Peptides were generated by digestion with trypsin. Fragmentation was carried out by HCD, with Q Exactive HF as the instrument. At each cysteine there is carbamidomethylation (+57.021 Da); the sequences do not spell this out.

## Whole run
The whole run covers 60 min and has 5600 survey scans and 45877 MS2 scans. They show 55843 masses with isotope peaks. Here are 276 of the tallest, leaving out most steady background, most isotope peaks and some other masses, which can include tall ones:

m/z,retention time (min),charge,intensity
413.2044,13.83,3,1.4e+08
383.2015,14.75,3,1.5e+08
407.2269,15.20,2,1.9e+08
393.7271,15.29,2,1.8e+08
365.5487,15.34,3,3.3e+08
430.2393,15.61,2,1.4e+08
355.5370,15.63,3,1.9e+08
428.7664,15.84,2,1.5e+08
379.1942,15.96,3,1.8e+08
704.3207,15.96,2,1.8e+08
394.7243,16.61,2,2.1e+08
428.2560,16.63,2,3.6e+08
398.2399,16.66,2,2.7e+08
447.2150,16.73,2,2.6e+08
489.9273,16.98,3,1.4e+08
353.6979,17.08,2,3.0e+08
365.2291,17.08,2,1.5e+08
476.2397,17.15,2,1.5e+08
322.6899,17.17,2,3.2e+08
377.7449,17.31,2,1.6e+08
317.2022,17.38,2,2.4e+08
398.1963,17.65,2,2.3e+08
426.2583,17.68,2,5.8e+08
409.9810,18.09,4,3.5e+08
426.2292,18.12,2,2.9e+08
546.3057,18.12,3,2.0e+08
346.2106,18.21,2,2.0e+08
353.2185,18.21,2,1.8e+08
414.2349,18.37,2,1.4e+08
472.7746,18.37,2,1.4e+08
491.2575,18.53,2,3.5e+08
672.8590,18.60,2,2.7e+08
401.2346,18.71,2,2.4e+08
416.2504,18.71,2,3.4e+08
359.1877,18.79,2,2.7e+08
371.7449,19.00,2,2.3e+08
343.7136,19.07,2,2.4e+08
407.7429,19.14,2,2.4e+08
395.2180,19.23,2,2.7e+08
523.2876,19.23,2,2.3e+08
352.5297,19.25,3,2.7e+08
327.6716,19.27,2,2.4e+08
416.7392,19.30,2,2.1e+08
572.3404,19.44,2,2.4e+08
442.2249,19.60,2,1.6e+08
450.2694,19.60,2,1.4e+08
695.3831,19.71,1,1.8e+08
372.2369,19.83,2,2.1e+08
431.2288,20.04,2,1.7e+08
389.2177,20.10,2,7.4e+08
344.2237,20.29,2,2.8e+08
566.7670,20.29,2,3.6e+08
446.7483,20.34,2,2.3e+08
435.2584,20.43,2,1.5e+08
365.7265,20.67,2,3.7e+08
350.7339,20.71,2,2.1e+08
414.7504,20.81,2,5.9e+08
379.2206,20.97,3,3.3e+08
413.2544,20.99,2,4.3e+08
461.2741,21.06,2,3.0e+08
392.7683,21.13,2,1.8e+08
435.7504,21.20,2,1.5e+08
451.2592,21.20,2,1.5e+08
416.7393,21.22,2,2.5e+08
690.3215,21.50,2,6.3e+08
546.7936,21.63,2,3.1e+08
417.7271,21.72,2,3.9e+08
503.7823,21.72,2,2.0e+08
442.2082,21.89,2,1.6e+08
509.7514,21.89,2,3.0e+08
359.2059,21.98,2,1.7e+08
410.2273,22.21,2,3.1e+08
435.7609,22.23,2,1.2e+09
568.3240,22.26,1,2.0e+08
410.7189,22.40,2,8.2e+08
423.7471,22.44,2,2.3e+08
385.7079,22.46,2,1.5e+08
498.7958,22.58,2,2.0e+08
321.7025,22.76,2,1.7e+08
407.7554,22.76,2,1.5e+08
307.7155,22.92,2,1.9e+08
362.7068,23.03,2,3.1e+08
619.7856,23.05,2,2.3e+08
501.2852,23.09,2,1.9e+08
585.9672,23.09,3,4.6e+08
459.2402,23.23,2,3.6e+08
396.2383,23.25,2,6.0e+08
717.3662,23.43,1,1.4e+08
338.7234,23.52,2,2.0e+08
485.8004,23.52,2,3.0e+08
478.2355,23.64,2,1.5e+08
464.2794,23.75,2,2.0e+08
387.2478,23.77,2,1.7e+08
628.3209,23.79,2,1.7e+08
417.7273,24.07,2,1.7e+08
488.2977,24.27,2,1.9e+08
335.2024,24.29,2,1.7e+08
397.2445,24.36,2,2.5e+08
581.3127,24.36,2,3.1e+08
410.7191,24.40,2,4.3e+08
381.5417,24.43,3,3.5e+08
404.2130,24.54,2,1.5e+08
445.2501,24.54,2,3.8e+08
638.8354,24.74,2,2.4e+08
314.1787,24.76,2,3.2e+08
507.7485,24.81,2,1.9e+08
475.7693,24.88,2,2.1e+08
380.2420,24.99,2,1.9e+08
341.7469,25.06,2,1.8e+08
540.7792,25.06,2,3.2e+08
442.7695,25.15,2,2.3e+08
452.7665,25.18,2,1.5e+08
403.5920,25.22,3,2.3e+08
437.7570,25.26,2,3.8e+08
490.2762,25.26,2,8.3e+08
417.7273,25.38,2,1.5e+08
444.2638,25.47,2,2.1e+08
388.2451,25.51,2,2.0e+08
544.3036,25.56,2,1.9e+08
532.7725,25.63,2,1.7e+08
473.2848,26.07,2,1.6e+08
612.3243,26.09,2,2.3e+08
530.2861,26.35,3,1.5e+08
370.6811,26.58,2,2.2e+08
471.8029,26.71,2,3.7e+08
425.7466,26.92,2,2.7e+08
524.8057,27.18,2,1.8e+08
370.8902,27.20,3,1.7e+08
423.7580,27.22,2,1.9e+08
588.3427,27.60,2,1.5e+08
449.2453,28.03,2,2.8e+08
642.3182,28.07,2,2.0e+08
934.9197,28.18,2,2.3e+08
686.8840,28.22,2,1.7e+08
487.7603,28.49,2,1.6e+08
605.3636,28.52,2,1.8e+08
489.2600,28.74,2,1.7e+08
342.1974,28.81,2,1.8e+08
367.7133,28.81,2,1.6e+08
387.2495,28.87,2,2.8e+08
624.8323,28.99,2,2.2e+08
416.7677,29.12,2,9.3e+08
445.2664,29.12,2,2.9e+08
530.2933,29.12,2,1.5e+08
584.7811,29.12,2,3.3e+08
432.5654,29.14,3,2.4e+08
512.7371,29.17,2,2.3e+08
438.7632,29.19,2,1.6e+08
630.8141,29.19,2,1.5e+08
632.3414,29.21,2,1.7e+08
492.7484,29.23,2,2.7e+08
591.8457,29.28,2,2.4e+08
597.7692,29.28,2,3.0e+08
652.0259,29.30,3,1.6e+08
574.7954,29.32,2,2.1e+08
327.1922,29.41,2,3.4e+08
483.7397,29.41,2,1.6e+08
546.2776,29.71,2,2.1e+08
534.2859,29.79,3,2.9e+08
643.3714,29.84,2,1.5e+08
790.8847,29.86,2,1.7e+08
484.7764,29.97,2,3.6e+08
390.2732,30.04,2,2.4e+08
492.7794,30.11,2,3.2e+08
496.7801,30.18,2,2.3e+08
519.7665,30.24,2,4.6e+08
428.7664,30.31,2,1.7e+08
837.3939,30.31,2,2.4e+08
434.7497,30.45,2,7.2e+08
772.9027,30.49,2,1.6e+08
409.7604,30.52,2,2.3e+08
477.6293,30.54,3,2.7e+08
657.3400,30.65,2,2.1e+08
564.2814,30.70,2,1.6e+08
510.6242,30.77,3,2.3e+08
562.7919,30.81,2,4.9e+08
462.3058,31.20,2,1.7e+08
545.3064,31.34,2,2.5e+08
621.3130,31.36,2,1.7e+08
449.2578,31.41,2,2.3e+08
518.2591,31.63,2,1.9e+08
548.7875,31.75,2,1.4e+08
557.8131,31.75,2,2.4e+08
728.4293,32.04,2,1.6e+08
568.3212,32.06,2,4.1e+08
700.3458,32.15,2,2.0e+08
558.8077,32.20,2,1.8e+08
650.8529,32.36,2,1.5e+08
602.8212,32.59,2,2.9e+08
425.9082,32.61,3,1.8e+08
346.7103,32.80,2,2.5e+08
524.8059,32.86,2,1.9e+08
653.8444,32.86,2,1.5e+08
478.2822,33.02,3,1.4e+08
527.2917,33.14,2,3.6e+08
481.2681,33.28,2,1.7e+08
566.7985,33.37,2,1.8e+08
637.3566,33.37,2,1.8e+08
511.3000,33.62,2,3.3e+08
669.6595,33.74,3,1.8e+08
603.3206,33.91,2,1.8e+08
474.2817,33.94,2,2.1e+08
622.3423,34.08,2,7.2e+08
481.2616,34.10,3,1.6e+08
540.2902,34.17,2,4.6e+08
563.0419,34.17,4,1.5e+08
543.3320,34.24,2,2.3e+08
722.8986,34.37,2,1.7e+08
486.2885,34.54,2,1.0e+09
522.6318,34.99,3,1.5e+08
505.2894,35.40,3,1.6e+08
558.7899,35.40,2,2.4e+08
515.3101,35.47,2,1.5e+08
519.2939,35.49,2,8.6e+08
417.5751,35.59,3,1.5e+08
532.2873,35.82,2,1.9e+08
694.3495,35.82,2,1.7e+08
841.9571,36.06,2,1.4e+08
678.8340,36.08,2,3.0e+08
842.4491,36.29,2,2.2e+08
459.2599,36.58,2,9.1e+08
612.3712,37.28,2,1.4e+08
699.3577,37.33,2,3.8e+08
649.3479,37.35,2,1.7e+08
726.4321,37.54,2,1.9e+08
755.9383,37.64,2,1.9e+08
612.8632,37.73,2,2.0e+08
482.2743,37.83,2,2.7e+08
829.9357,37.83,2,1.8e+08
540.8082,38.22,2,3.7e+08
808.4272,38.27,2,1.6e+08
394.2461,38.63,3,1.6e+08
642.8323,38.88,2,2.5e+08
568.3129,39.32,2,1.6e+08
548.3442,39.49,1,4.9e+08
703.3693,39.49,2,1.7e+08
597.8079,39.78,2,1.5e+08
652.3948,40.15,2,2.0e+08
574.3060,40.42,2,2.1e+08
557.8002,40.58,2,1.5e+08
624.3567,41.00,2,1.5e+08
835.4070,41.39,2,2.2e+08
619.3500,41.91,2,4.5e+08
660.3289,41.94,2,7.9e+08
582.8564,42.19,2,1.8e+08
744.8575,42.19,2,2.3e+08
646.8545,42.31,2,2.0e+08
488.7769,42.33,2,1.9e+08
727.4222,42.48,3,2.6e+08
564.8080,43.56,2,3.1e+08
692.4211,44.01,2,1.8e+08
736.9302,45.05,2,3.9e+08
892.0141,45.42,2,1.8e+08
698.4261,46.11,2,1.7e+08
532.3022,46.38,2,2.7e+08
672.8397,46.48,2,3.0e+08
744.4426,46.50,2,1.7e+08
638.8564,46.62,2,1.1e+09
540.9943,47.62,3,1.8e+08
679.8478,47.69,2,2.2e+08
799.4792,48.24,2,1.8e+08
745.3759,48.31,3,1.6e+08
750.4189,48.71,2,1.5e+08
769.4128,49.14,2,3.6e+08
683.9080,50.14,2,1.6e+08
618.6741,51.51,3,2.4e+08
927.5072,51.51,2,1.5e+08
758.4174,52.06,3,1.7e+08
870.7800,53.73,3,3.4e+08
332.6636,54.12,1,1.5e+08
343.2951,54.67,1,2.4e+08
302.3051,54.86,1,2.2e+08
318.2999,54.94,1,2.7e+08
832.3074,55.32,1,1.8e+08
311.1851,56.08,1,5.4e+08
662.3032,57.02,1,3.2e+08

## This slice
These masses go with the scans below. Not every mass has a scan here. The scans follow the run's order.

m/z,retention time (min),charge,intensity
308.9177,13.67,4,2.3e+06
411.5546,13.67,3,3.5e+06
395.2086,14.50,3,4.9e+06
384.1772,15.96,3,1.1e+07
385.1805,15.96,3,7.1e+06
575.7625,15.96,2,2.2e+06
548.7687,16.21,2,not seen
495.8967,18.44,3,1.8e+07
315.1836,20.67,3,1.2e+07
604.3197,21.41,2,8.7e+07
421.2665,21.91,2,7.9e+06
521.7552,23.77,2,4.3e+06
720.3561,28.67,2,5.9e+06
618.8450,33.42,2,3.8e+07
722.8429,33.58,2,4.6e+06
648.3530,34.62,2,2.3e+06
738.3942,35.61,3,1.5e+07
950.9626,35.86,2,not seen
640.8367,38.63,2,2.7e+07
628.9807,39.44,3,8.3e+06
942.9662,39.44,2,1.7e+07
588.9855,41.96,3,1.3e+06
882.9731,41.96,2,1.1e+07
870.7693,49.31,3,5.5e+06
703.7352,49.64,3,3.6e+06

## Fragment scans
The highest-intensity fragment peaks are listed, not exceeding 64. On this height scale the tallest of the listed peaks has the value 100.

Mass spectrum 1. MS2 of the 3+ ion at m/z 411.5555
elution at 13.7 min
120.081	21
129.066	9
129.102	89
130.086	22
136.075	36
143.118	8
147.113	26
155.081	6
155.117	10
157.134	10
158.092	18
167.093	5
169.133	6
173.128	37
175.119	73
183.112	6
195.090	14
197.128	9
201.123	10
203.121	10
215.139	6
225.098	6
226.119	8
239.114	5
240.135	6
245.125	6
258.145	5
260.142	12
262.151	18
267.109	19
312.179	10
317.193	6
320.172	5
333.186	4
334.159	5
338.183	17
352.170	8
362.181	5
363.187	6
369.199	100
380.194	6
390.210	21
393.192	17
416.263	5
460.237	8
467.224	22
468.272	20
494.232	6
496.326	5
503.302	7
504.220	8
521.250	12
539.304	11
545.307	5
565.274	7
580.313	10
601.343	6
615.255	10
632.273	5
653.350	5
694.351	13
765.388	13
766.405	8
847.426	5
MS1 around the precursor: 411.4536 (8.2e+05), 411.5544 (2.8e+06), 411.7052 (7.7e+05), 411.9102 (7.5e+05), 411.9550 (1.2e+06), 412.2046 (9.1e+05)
Best hit: SLHEINAVGHR
Estimated confidence: 99%
Competing matches: none in contention
Marked peaks:
y3 369.199
y1 175.119
a2 173.128
b4 467.224
y4 468.272
HE internal 267.109
y1-NH3 158.092
b3 338.183
GH internal 195.090
b7 765.388
b6 694.351
y5 539.304
b2 201.123
b5 580.313
y2 312.179
y3-NH3 352.170
LHE internal 380.194
HEIN internal 494.232
b2-H2O 183.112
HE-CO internal 239.114
b8-NH3 847.426
LHE-H2O internal 362.181
b3-H2O 320.172
GH-CO internal 167.093
y6 653.350

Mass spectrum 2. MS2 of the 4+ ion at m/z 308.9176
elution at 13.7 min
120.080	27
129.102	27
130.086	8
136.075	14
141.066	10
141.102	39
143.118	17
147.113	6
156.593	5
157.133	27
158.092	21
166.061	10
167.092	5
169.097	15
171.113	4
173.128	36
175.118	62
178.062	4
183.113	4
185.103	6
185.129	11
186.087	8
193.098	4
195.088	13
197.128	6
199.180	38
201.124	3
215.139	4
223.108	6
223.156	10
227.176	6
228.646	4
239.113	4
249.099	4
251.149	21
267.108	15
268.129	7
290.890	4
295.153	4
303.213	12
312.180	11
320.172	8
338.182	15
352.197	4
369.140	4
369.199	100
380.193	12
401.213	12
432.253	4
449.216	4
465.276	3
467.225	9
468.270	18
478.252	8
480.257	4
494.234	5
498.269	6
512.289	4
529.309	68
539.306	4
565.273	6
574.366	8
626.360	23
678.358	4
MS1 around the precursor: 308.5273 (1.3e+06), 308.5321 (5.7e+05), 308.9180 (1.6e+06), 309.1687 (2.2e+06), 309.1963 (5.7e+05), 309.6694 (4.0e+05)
Same neutral mass as scan 1, at another charge and at about the same time. Shared peaks include scan 1's b2, b3, b4, y1, y2, y3, y4 and y5.
Best hit: SLHEINAVGHR
Estimated confidence: 99%
Competing matches: none in contention
Marked peaks:
y3 369.199
y1 175.118
a2 173.128
y1-NH3 158.092
y4 468.270
b3 338.182
LHE internal 380.193
y2 312.180
b4 467.225
b3-H2O 320.172
y3 2+ 185.103
y2 2+ 156.593
HEIN internal 494.234
b2-H2O 183.113
y5 539.306
b4-H2O 449.216
y2-NH3 295.153
b2 201.124

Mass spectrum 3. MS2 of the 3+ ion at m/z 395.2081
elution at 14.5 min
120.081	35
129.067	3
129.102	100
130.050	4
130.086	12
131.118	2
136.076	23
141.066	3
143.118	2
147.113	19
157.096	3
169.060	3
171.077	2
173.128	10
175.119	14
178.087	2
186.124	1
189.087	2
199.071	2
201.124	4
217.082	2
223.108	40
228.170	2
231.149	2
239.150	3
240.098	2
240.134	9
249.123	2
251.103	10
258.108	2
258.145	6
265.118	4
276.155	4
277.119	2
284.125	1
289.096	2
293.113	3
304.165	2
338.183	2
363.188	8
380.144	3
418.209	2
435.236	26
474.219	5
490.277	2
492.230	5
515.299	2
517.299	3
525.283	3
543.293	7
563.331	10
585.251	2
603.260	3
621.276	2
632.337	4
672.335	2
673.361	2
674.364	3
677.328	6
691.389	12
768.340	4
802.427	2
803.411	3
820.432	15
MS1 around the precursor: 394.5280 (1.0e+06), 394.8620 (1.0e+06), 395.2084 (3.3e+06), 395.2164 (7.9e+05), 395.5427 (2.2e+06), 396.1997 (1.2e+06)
Best hit: ISYEQKPYR
Estimated confidence: 99%
Competing matches: none in contention
Marked peaks:
y3 435.236
imm. Y 136.076
y6 820.432
y1 175.119
y5 691.389
y4 563.331
a2 173.128
b2 201.124
y5-NH3 674.364
SYE internal 380.144
y6-NH3 803.411
y3-NH3 418.209
y6-H2O 802.427
y2 338.183

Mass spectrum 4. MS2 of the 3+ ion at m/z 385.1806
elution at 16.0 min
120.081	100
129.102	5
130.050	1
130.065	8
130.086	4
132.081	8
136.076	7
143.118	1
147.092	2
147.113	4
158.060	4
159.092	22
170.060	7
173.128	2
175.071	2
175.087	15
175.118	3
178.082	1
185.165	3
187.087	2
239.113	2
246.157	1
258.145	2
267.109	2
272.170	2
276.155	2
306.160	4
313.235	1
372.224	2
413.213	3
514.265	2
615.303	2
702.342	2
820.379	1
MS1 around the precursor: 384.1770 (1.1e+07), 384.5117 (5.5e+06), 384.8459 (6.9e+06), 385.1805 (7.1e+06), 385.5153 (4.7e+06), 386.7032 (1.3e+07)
Best hit: FWDSTTHEK at M+3
Estimated confidence: 95%
Competing matches: none in contention
Marked peaks:
imm. F 120.081
imm. W 159.092
y1-H2O 129.102
a2 306.160
y1 147.113
y1-NH3 130.086
y3 413.213
TH internal 239.113
y4 514.265
y2-H2O 258.145
HE internal 267.109
y2 276.155
y5 615.303
y6 702.342

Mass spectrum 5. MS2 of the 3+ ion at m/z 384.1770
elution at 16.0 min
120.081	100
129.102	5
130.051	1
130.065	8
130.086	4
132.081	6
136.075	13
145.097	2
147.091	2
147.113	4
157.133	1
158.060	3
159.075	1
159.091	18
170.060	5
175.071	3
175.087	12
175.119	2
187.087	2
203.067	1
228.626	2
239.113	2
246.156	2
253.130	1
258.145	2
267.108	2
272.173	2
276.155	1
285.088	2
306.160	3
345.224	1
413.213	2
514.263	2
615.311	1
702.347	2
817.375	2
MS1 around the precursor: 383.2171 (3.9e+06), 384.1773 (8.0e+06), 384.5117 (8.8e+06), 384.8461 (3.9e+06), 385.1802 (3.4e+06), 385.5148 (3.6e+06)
Best hit: FWDSTTHEK
Estimated confidence: 98%
Competing matches: none in contention
Marked peaks:
imm. F 120.081
imm. W 159.091
y1-H2O 129.102
y1 147.113
y1-NH3 130.086
a2 306.160
DS-CO internal 175.071
y2-H2O 258.145
y3 413.213
TH internal 239.113
y7 817.375
HE internal 267.108
y6 702.347
y4 514.263
y5 615.311
y2 276.155
DS internal 203.067

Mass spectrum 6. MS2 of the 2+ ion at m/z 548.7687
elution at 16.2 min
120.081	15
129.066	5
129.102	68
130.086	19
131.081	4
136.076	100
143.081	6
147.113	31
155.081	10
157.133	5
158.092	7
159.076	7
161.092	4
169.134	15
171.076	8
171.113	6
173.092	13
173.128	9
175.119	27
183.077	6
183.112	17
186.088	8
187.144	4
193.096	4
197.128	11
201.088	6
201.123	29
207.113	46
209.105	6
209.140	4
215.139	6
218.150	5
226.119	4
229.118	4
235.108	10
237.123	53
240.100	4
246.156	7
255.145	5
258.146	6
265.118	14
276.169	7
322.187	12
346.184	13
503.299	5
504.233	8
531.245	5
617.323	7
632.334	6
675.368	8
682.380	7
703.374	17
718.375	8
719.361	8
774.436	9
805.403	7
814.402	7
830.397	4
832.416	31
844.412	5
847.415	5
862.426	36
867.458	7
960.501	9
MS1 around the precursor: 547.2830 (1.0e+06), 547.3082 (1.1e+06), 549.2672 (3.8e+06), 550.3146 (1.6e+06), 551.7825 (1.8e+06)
Best hit: AYGSTIEEAR
Estimated confidence: 99%
Competing matches: none in contention
Marked peaks:
imm. Y 136.076
a2 207.113
y8 862.426
y1 175.119
b2 235.108
y6 718.375
y2 246.156
y5 617.323
y7 805.403
y1-NH3 158.092
y8-H2O 844.412

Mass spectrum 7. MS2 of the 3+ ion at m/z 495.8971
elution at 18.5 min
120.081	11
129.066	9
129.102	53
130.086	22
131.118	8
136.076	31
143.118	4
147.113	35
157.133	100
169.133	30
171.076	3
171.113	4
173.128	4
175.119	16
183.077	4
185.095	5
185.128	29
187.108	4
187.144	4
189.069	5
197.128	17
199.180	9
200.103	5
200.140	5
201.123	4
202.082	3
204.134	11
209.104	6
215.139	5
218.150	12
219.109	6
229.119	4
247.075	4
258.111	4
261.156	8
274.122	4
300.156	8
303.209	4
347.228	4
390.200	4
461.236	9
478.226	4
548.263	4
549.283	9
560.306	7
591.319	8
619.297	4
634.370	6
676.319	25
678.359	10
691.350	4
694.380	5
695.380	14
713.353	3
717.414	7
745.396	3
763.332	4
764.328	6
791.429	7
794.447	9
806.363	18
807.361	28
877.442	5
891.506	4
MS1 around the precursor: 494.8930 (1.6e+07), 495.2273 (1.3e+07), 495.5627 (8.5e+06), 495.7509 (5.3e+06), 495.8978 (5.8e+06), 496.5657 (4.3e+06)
Best hit: unassigned

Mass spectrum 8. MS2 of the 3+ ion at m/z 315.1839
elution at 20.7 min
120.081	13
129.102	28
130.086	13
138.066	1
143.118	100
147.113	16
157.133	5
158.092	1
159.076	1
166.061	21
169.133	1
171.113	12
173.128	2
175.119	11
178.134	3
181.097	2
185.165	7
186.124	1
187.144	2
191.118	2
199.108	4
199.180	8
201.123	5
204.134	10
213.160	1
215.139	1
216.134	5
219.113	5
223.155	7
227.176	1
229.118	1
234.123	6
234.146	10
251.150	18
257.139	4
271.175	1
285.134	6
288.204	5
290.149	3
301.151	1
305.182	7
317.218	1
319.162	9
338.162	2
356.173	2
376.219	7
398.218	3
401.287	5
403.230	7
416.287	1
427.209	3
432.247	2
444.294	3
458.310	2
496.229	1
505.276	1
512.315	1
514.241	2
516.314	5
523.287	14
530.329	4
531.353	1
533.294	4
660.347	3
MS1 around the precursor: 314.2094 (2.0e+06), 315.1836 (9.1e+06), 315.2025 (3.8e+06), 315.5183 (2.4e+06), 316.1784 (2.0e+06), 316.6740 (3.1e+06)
Best hit: GIIHFAASK
Estimated confidence: 99%
Competing matches: none in contention
Marked peaks:
a2 143.118
y1-H2O 129.102
IH internal 251.150
y1 147.113
y5 523.287
y1-NH3 130.086
imm. F 120.081
b2 171.113
y2 234.146
II-CO internal 199.180
IH-CO internal 223.155
y4 376.219
y3 305.182
HF internal 285.134
y2-H2O 216.134
FA internal 219.113
HF-CO internal 257.139
IHF internal 398.218
y6 660.347
HFAA internal 427.209
FAA internal 290.149
FA-CO internal 191.118
HFA internal 356.173
II internal 227.176
AS internal 159.076
y5-H2O 505.276

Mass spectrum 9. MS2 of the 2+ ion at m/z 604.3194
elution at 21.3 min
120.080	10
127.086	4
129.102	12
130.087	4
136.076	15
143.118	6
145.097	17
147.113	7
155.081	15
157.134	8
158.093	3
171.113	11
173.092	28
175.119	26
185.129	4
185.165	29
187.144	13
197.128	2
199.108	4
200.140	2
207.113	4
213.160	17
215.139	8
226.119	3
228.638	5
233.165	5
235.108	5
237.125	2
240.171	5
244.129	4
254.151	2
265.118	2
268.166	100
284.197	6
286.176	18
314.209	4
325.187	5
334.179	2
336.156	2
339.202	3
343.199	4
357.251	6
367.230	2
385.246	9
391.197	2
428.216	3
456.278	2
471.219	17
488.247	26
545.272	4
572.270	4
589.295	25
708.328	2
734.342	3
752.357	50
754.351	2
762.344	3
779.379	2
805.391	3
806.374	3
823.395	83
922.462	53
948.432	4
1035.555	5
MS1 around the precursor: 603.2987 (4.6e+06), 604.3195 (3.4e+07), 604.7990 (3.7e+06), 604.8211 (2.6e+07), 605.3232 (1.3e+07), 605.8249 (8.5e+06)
Best hit: ATIVAYTPSER
Estimated confidence: 99%
Competing matches: none in contention
Marked peaks:
b3-H2O 268.166
y7 823.395
y8 922.462
y6 752.357
IV-CO internal 185.165
b2 173.092
y4 488.247
y1 175.119
y5 589.295
b3 286.176
IV internal 213.160
y4-NH3 471.219
a2 145.097
imm. Y 136.076
b2-H2O 155.081
TI-CO internal 187.144
VA internal 171.113
b4 385.246
TI internal 215.139
VA-CO internal 143.118
a4 357.251
IVA internal 284.197
y9 1035.555
AY internal 235.108
y5-NH3 572.270
TIV internal 314.209
AY-CO internal 207.113
TP internal 199.108
y7-H2O 805.391
y6-H2O 734.342
y1-NH3 158.093
y7-NH3 806.374
YT internal 265.118
YT-CO internal 237.125
AYT internal 336.156
b4-H2O 367.230
b5 456.278
y3 391.197
TI-H2O internal 197.128

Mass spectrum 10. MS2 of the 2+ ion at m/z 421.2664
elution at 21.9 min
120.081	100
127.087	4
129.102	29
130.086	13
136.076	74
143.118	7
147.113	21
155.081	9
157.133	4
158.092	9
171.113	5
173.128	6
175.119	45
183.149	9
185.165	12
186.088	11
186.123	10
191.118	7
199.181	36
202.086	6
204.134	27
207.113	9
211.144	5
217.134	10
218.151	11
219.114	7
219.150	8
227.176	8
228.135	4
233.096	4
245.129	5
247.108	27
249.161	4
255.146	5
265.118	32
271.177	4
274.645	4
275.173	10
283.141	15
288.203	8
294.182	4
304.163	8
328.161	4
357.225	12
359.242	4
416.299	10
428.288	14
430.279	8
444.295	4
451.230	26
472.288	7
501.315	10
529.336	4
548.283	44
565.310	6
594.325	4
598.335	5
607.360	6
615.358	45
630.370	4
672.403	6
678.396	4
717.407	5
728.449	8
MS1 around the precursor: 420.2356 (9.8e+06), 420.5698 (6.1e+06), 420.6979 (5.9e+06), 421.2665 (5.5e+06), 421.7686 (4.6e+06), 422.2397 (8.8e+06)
Best hit: LLNAAAIR
Estimated confidence: 99%
Competing matches: none in contention
Marked peaks:
y6 615.358
y1 175.119
a2 199.181
y5 501.315
y1-NH3 158.092
b2 227.176
y2 288.203
y4 430.279
y7 728.449
y6-NH3 598.335
NAAA internal 328.161
y3 359.242
y2-NH3 271.177

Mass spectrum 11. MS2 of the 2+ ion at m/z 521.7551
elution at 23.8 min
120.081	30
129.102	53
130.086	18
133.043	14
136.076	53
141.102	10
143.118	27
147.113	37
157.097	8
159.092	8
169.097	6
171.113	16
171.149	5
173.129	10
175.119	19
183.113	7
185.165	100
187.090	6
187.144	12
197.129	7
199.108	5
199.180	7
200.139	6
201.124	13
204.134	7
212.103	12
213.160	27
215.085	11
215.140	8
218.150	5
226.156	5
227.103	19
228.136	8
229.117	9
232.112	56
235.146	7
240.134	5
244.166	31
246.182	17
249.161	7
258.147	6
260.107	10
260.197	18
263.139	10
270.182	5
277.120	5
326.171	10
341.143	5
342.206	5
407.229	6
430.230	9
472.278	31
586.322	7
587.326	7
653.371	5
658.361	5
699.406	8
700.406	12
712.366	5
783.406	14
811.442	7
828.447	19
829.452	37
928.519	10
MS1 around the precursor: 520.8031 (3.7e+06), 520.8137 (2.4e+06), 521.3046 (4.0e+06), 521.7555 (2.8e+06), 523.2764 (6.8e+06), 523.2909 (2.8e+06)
Best hit: CVASAFYPK
Estimated confidence: 98%
Competing matches: none in contention
Marked peaks:
a2 232.112
imm. Y 136.076
y1-H2O 129.102
y1 147.113
y2 244.166
imm. F 120.081
y1-NH3 130.086
a1 133.043
y7 783.406
b2 260.107
y3 407.229
VAS internal 258.147
y2-H2O 226.156
VAS-H2O internal 240.134
y6 712.366

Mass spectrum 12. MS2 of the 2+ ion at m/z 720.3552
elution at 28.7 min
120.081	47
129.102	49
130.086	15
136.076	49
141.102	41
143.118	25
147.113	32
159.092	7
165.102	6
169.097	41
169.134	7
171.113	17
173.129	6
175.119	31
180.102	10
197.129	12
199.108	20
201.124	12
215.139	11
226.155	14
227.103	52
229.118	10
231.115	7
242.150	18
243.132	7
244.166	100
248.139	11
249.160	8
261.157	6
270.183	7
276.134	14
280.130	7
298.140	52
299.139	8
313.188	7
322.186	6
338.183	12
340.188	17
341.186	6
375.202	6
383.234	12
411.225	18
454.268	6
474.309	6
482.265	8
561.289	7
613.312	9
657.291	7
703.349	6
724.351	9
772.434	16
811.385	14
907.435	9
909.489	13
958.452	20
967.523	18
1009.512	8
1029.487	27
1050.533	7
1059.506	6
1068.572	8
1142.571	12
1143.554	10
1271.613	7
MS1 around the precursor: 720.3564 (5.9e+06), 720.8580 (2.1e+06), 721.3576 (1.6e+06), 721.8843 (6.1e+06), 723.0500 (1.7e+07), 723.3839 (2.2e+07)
Best hit: APEIAFSYTTDPK
Estimated confidence: 99%
Competing matches: none in contention
Marked peaks:
y2 244.166
b3 298.140
PE internal 227.103
y1-H2O 129.102
imm. Y 136.076
imm. F 120.081
b2 169.097
a2 141.102
y1 147.113
y9 1029.487
PE-CO internal 199.108
y8 958.452
b4 411.225
PEI internal 340.188
y1-NH3 130.086
y7 811.385
y2-H2O 226.155
y10 1142.571
EI-CO internal 215.139
y6 724.351
b5 482.265
y11 1271.613
b3-H2O 280.130
y5 561.289
EI internal 243.132
a5 454.268
y3-H2O 341.186

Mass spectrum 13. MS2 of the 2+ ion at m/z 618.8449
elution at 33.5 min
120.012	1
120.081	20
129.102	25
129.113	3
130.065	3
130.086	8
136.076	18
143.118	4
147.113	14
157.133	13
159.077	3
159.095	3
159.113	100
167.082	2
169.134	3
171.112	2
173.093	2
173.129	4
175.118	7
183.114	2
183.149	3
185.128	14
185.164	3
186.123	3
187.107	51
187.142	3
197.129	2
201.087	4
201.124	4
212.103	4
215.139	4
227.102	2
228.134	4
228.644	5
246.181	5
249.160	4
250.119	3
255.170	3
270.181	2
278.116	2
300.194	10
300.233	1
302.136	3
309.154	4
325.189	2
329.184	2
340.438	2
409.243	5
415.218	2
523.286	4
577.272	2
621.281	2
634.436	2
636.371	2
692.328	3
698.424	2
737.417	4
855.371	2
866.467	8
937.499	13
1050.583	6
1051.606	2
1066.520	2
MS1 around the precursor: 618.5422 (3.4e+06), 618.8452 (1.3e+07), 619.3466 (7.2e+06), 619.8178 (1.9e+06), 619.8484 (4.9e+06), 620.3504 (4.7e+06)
Best hit: SVLAETLNYVK
Estimated confidence: 99%
Competing matches: none in contention
Marked peaks:
a2 159.113
b2 187.107
y1-H2O 129.102
imm. Y 136.076
LA internal 185.128
y1 147.113
LA-CO internal 157.133
y8 937.499
b3 300.194
y7 866.467
y1-NH3 130.086
y9 1050.583
y2 246.181
y3 409.243
y6 737.417
y4 523.286
TL internal 215.139
LN internal 228.134
AE internal 201.087
NY-CO internal 250.119
AET internal 302.136
TL-CO internal 187.142
TL-H2O internal 197.129
NY internal 278.116
LAET internal 415.218
y5 636.371
TLN internal 329.184
AE-CO internal 173.093

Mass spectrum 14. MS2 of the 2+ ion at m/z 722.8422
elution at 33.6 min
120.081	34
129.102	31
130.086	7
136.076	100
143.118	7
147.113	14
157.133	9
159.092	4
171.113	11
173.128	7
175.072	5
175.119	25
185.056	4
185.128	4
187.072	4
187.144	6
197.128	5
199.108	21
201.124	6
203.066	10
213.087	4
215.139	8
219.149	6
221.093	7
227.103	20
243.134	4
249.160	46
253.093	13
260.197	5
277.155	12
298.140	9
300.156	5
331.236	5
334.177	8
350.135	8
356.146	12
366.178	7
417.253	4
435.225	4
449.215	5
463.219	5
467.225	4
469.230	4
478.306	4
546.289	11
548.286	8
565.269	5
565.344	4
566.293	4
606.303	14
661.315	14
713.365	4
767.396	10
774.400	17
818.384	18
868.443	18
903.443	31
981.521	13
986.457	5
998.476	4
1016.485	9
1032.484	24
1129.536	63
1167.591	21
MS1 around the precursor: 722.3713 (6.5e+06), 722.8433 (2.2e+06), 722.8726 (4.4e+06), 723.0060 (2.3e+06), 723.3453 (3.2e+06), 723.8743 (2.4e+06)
Best hit: DSLPEELDEIER
Estimated confidence: 99%
Competing matches: none in contention
Marked peaks:
y9 1129.536
y7 903.443
y1 175.119
y8 1032.484
y6 774.400
y5 661.315
PEE internal 356.146
y4 546.289
b2 203.066
b3-H2O 298.140
a2 175.072
y9 2+ 565.269
b2-H2O 185.056
LPEE internal 469.230

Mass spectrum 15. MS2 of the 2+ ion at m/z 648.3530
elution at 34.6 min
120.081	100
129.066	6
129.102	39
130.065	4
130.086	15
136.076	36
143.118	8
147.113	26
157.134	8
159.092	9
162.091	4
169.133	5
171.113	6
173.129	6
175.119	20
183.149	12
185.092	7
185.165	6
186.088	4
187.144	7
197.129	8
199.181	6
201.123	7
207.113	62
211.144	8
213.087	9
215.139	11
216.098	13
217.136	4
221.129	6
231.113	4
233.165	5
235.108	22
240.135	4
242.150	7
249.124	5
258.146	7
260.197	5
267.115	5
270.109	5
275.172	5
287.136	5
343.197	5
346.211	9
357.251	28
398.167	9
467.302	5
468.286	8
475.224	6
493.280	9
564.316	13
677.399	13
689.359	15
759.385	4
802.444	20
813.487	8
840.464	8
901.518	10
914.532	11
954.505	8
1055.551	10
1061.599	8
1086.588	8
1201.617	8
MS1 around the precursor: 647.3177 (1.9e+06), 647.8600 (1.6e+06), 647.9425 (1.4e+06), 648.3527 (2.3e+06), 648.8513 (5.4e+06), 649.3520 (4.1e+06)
Best hit: SFFTNTIQPLK
Estimated confidence: 99%
Competing matches: none in contention
Marked peaks:
imm. F 120.081
a2 207.113
y1-H2O 129.102
y3 357.251
y1 147.113
b2 235.108
y1-NH3 130.086
y8 914.532
y7 813.487
y4-NH3 468.286
y9 1061.599
y2 260.197
TIQ internal 343.197

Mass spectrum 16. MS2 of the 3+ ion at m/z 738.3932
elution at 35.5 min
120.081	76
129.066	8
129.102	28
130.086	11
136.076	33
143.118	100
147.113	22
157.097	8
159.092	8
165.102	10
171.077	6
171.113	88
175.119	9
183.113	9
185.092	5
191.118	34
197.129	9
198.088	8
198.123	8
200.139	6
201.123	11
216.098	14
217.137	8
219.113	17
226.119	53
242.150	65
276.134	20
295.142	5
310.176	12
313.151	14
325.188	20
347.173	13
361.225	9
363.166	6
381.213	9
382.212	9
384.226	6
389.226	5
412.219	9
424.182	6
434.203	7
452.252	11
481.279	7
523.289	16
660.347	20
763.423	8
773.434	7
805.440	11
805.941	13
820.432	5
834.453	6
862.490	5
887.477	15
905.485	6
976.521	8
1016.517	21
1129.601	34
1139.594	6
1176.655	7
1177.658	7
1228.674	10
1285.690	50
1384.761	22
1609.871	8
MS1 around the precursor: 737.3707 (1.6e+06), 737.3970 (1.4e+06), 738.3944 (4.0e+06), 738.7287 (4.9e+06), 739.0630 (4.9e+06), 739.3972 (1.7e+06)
Best hit: AVAFQSPQVGVLENLHAAAYK
Estimated confidence: 99%
Competing matches: none in contention
Marked peaks:
a2 143.118
b2 171.113
imm. F 120.081
b3 242.150
PQ internal 226.119
y12 1285.690
y10 1129.601
AF-CO internal 191.118
imm. Y 136.076
y1-H2O 129.102
y1 147.113
y13 1384.761
y9 1016.517
y6 660.347
PQV internal 325.188
FQ internal 276.134
AF internal 219.113
y5 523.289
y8 887.477
QS internal 216.098
QSP internal 313.151
AFQ internal 347.173
y15 2+ iso1 805.941
y2 310.176
y15 2+ 805.440
y1-NH3 130.086
y4 452.252
y11 1228.674
y3 381.213
PQVG internal 382.212
SPQV internal 412.219
VG internal 157.097
QS-H2O internal 198.088
PQ-CO internal 198.123
y15 1609.871
y7 773.434
AFQS internal 434.203
PQVGV internal 481.279
FQS internal 363.166
QVGV internal 384.226
QSP-H2O internal 295.142
SP internal 185.092

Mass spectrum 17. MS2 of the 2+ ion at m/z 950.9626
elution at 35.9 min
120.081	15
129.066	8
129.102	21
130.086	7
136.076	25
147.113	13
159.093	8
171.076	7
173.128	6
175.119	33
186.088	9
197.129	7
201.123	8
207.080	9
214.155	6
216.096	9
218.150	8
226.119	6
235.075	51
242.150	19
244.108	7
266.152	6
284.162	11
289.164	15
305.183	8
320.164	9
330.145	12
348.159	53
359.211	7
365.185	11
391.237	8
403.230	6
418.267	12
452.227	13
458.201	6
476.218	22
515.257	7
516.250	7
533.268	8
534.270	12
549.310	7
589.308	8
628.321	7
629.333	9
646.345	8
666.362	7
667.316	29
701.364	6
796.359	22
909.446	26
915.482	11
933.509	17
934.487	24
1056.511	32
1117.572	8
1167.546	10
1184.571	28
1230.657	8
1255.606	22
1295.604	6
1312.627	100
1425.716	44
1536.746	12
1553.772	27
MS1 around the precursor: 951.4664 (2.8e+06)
Best hit: M(ox)SIQLGAQFLESQYGGR
Estimated confidence: 99%
Competing matches: none in contention
Marked peaks:
y12 1312.627
b3 348.159
b2 235.075
y13 1425.716
y1 175.119
y9 1056.511
y6 667.316
y10 1184.571
y14 1553.772
y8 909.446
imm. Y 136.076
y7 796.359
y11 1255.606
b4 476.218
IQ internal 242.150
y3 289.164
imm. F 120.081
y4 452.227
b3-H2O 330.145
y14-NH3 1536.746
b3-CH4SO 284.162
y10-NH3 1167.546
a2 207.080
a3 320.164
b5 589.308
GA internal 129.066
SI internal 201.123
b2-CH4SO 171.076
y12-NH3 1295.604
IQ-CO internal 214.155
SI-CO internal 173.128

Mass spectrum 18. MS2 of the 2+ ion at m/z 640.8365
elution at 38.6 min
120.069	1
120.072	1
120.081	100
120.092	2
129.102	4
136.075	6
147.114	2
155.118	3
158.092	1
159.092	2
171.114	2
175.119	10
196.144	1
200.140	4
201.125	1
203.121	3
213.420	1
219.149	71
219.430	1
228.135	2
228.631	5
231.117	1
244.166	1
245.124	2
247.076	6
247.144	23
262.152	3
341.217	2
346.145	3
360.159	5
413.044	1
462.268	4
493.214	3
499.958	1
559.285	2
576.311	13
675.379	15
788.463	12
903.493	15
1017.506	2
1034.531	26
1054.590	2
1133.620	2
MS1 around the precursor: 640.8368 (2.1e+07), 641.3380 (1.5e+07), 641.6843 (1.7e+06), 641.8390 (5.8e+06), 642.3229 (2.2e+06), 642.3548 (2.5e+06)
Best hit: FVMDLVNSLSR
Estimated confidence: 99%
Competing matches: none in contention
Marked peaks:
imm. F 120.081
a2 219.149
y9 1034.531
b2 247.144
y8 903.493
y6 675.379
y5 576.311
y7 788.463
y1 175.119
MD internal 247.076
MDL internal 360.159
y4 462.268
b4 493.214
y2 262.152
VM-CO internal 203.121
VMD internal 346.145
y9-NH3 1017.506
y2-NH3 245.124
y5-NH3 559.285
y1-NH3 158.092
SL internal 201.125
VM internal 231.117

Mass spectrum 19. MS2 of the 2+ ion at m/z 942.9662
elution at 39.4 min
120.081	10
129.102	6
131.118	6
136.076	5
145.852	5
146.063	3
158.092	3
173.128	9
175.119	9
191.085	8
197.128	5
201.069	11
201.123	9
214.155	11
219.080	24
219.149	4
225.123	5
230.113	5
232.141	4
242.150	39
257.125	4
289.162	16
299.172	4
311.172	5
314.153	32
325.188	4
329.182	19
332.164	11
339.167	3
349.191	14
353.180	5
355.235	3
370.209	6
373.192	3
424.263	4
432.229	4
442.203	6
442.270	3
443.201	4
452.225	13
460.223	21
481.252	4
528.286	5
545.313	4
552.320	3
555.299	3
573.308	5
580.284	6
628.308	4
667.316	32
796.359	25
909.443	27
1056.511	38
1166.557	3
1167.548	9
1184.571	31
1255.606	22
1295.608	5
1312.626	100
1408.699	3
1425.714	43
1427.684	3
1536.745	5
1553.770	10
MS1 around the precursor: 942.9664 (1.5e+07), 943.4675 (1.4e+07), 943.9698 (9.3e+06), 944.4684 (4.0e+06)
Relative to scan 17, this peptide measures about 15.99 Da lighter. Recurring here: scan 17's y7, y8, y9, y10, y11, y12, y13 and y14. Shifted by that mass: that scan's b2 to 219.080, b3 to 332.164, b4 to 460.223, b5 to 573.308.
Best hit: MSIQLGAQFLESQYGGR
Estimated confidence: 99%
Competing matches: none in contention
Marked peaks:
y12 1312.626
y13 1425.714
IQ internal 242.150
y9 1056.511
b3-H2O 314.153
y6 667.316
y10 1184.571
y8 909.443
y7 796.359
b2 219.080
y11 1255.606
b4 460.223
SIQ internal 329.182
y3 289.162
y4 452.225
b3 332.164
IQ-CO internal 214.155
b2-H2O 201.069
y14 1553.770
imm. F 120.081
SI-CO internal 173.128
SI internal 201.123
y1 175.119
y10-NH3 1167.548
a2 191.085
QLGA internal 370.209
y5 580.284
y12-NH3 1295.608
b5 573.308
y14-NH3 1536.745
imm. Y 136.076
SIQ-H2O internal 311.172
a5 545.313
y11 2+ 628.308
y2 232.141
GAQ internal 257.125
b4-NH3 443.201
a4 432.229
QLG internal 299.172
y10-H2O 1166.557
b5-H2O 555.299
IQL internal 355.235
y13-NH3 1408.699
SIQL internal 442.270
y1-NH3 158.092

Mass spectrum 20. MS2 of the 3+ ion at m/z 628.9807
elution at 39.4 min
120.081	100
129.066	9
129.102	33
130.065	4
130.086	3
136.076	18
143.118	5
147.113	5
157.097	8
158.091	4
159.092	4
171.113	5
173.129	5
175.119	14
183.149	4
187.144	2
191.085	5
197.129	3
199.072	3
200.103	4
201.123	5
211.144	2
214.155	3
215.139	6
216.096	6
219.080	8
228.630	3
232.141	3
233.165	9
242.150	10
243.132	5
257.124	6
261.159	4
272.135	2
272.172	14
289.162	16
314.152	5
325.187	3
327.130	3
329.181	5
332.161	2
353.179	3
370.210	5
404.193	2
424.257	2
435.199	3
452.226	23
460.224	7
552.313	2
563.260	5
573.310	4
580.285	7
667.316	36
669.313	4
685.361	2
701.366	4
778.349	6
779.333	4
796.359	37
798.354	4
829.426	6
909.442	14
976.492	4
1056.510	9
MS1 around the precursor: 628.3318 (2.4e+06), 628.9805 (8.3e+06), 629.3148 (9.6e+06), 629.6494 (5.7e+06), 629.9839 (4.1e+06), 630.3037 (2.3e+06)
Same neutral mass as scan 19, in a different charge state and at about the same time. Shared peaks include scan 19's y2, y3, y4, y5, y6, y7, y8 and y9.
Best hit: MSIQLGAQFLESQYGGR
Estimated confidence: 99%
Competing matches: none in contention
Marked peaks:
imm. F 120.081
y7 796.359
y6 667.316
y4 452.226
imm. Y 136.076
y3 289.162
y8 909.442
y1 175.119
IQ internal 242.150
y9 1056.510
GA internal 129.066
FL-CO internal 233.165
b2 219.080
y5 580.285
b4 460.224
y7-H2O 778.349
b8 829.426
GAQ internal 257.124
LE-CO internal 215.139
SQ internal 216.096
b3-H2O 314.152
a2 191.085
LE internal 243.132
LG-CO internal 143.118
SIQ internal 329.181
SI internal 201.123
SI-CO internal 173.129
y5-NH3 563.260
QLGA internal 370.210
LG internal 171.113
y1-NH3 158.091
b5 573.310
y7-NH3 779.333
b7 701.366
AQ internal 200.103
FL internal 261.159
b9 976.492
y4-NH3 435.199
IQ-CO internal 214.155
y2 232.141
y3-NH3 272.135
b3 332.161
GAQF internal 404.193

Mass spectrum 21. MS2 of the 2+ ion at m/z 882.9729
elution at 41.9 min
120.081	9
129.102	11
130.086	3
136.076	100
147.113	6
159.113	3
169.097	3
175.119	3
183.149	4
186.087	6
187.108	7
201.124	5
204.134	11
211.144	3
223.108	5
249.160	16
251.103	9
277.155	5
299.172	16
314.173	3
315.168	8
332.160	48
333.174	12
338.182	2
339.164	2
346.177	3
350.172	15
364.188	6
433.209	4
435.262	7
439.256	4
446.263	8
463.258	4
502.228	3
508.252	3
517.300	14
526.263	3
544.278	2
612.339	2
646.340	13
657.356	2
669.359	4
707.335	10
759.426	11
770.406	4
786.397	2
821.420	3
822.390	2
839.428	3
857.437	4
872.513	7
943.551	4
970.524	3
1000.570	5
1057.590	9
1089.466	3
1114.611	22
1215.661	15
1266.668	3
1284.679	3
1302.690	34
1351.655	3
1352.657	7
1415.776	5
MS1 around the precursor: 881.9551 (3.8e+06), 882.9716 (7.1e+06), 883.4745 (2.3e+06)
Best hit: VSYISTGGGALLEAIEGK
Estimated confidence: 99%
Competing matches: none in contention
Marked peaks:
imm. Y 136.076
b3-H2O 332.160
y14 1302.690
y12 1114.611
YI-CO internal 249.160
GGAL internal 299.172
b3 350.172
y13 1215.661
y5 517.300
y6 646.340
y3 333.174
y2 204.134
y1-H2O 129.102
y7 759.426
y11 1057.590
SY internal 251.103
y3-H2O 315.168
y4 446.263
b2 187.108
a4 435.262
y8 872.513
SYI internal 364.188
y1 147.113
GGA internal 186.087
y15 1415.776
y10 1000.570
IS internal 201.124
SY-CO internal 223.108
YI internal 277.155
y9 943.551
b4 463.258
b2-H2O 169.097
SYI-H2O internal 346.177
y1-NH3 130.086
a2 159.113
y14-H2O 1284.679
LEA internal 314.173

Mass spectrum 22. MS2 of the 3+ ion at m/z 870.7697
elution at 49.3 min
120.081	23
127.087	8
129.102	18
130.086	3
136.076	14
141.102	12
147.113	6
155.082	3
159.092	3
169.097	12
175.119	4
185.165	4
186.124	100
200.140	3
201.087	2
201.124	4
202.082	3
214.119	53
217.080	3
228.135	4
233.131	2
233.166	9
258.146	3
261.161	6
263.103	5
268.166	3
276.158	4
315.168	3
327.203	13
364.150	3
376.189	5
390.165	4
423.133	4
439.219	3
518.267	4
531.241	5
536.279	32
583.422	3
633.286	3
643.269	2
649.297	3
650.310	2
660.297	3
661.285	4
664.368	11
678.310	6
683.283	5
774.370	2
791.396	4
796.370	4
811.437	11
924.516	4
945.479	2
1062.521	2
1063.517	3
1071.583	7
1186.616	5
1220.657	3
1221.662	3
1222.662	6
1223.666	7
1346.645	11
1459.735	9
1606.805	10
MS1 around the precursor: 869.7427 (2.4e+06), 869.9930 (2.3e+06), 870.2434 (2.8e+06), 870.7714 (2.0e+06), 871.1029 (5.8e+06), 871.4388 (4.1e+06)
Best hit: NVIFDTSNLFLCDFLFKPYEK
Estimated confidence: 99%
Competing matches: none in contention
Marked peaks:
a2 186.124
b2 214.119
y4 536.279
imm. F 120.081
y1-H2O 129.102
imm. Y 136.076
b3 327.203
y10 1346.645
y6 811.437
y5 664.368
y12 1606.805
y11 1459.735
IF-CO internal 233.166
y8 1071.583
y1 147.113
IF internal 261.161
y9 1186.616
IFD internal 376.189
FD internal 263.103
y7 924.516
CDF internal 423.133
y2 276.158
PYE internal 390.165
y4-H2O 518.267
NL internal 228.135
y1-NH3 130.086
SN internal 202.082
y2-H2O 258.146
SNL internal 315.168
y3 439.219
NL-CO internal 200.140
FDT internal 364.150

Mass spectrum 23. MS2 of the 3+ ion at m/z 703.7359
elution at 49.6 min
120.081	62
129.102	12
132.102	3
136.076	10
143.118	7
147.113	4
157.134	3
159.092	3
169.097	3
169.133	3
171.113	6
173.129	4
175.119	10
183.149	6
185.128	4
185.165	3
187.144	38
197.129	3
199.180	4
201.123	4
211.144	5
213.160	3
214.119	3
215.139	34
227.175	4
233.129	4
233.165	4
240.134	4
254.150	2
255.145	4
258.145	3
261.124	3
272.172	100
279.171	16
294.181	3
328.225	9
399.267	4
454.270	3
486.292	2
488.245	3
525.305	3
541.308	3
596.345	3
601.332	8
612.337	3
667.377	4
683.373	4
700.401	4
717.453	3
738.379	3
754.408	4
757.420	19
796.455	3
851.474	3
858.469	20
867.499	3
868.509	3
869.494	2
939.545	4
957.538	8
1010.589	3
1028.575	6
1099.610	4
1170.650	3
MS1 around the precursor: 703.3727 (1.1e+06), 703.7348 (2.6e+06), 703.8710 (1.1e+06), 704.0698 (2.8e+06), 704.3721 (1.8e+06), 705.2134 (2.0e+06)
Best hit: TLLASPLTAAAAAVTGVITDPR
Estimated confidence: 99%
Competing matches: none in contention
Marked peaks:
y2 272.172
a2 187.144
b2 215.139
y8 858.469
y7 757.420
y1 175.119
b3 328.225
y5 601.332
y9 957.538
AV-CO internal 143.118
AV internal 171.113
y10 1028.575
PL-CO internal 183.149
PL internal 211.144
VTG-H2O internal 240.134
VT internal 201.123
LA internal 185.128
y6-NH3 683.373
y11 1099.610
b10 939.545
y6 700.401
LL internal 227.175
y2-NH3 255.145
LL-CO internal 199.180
VT-CO internal 173.129
b9 868.509
b2-H2O 197.129
VI-CO internal 185.165
LA-CO internal 157.134
y13-H2O 2+ 612.337
y4 488.245
PLTAAA internal 525.305
VI internal 213.160
PLTAA internal 454.270
b11 1010.589
y12 1170.650
y11-H2O 2+ 541.308
VTG internal 258.145
AAA internal 214.119
b5 486.292

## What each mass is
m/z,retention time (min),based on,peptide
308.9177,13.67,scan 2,SLHEINAVGHR
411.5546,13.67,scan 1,SLHEINAVGHR
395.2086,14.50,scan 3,ISYEQKPYR
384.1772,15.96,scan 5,FWDSTTHEK
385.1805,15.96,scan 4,FWDSTTHEK at M+3
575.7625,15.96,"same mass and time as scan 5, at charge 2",FWDSTTHEK
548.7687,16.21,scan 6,AYGSTIEEAR
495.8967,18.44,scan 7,unknown
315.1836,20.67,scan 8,GIIHFAASK
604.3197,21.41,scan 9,ATIVAYTPSER
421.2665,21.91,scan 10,LLNAAAIR
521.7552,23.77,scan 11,CVASAFYPK
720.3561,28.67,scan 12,APEIAFSYTTDPK
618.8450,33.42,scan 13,SVLAETLNYVK
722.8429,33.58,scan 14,DSLPEELDEIER
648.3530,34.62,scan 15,SFFTNTIQPLK
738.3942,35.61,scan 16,AVAFQSPQVGVLENLHAAAYK
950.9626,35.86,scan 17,M(ox)SIQLGAQFLESQYGGR
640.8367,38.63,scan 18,FVMDLVNSLSR
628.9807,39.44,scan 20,MSIQLGAQFLESQYGGR
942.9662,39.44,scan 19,MSIQLGAQFLESQYGGR
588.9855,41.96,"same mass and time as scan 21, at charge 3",VSYISTGGGALLEAIEGK
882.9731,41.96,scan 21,VSYISTGGGALLEAIEGK
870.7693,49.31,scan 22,NVIFDTSNLFLCDFLFKPYEK
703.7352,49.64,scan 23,TLLASPLTAAAAAVTGVITDPR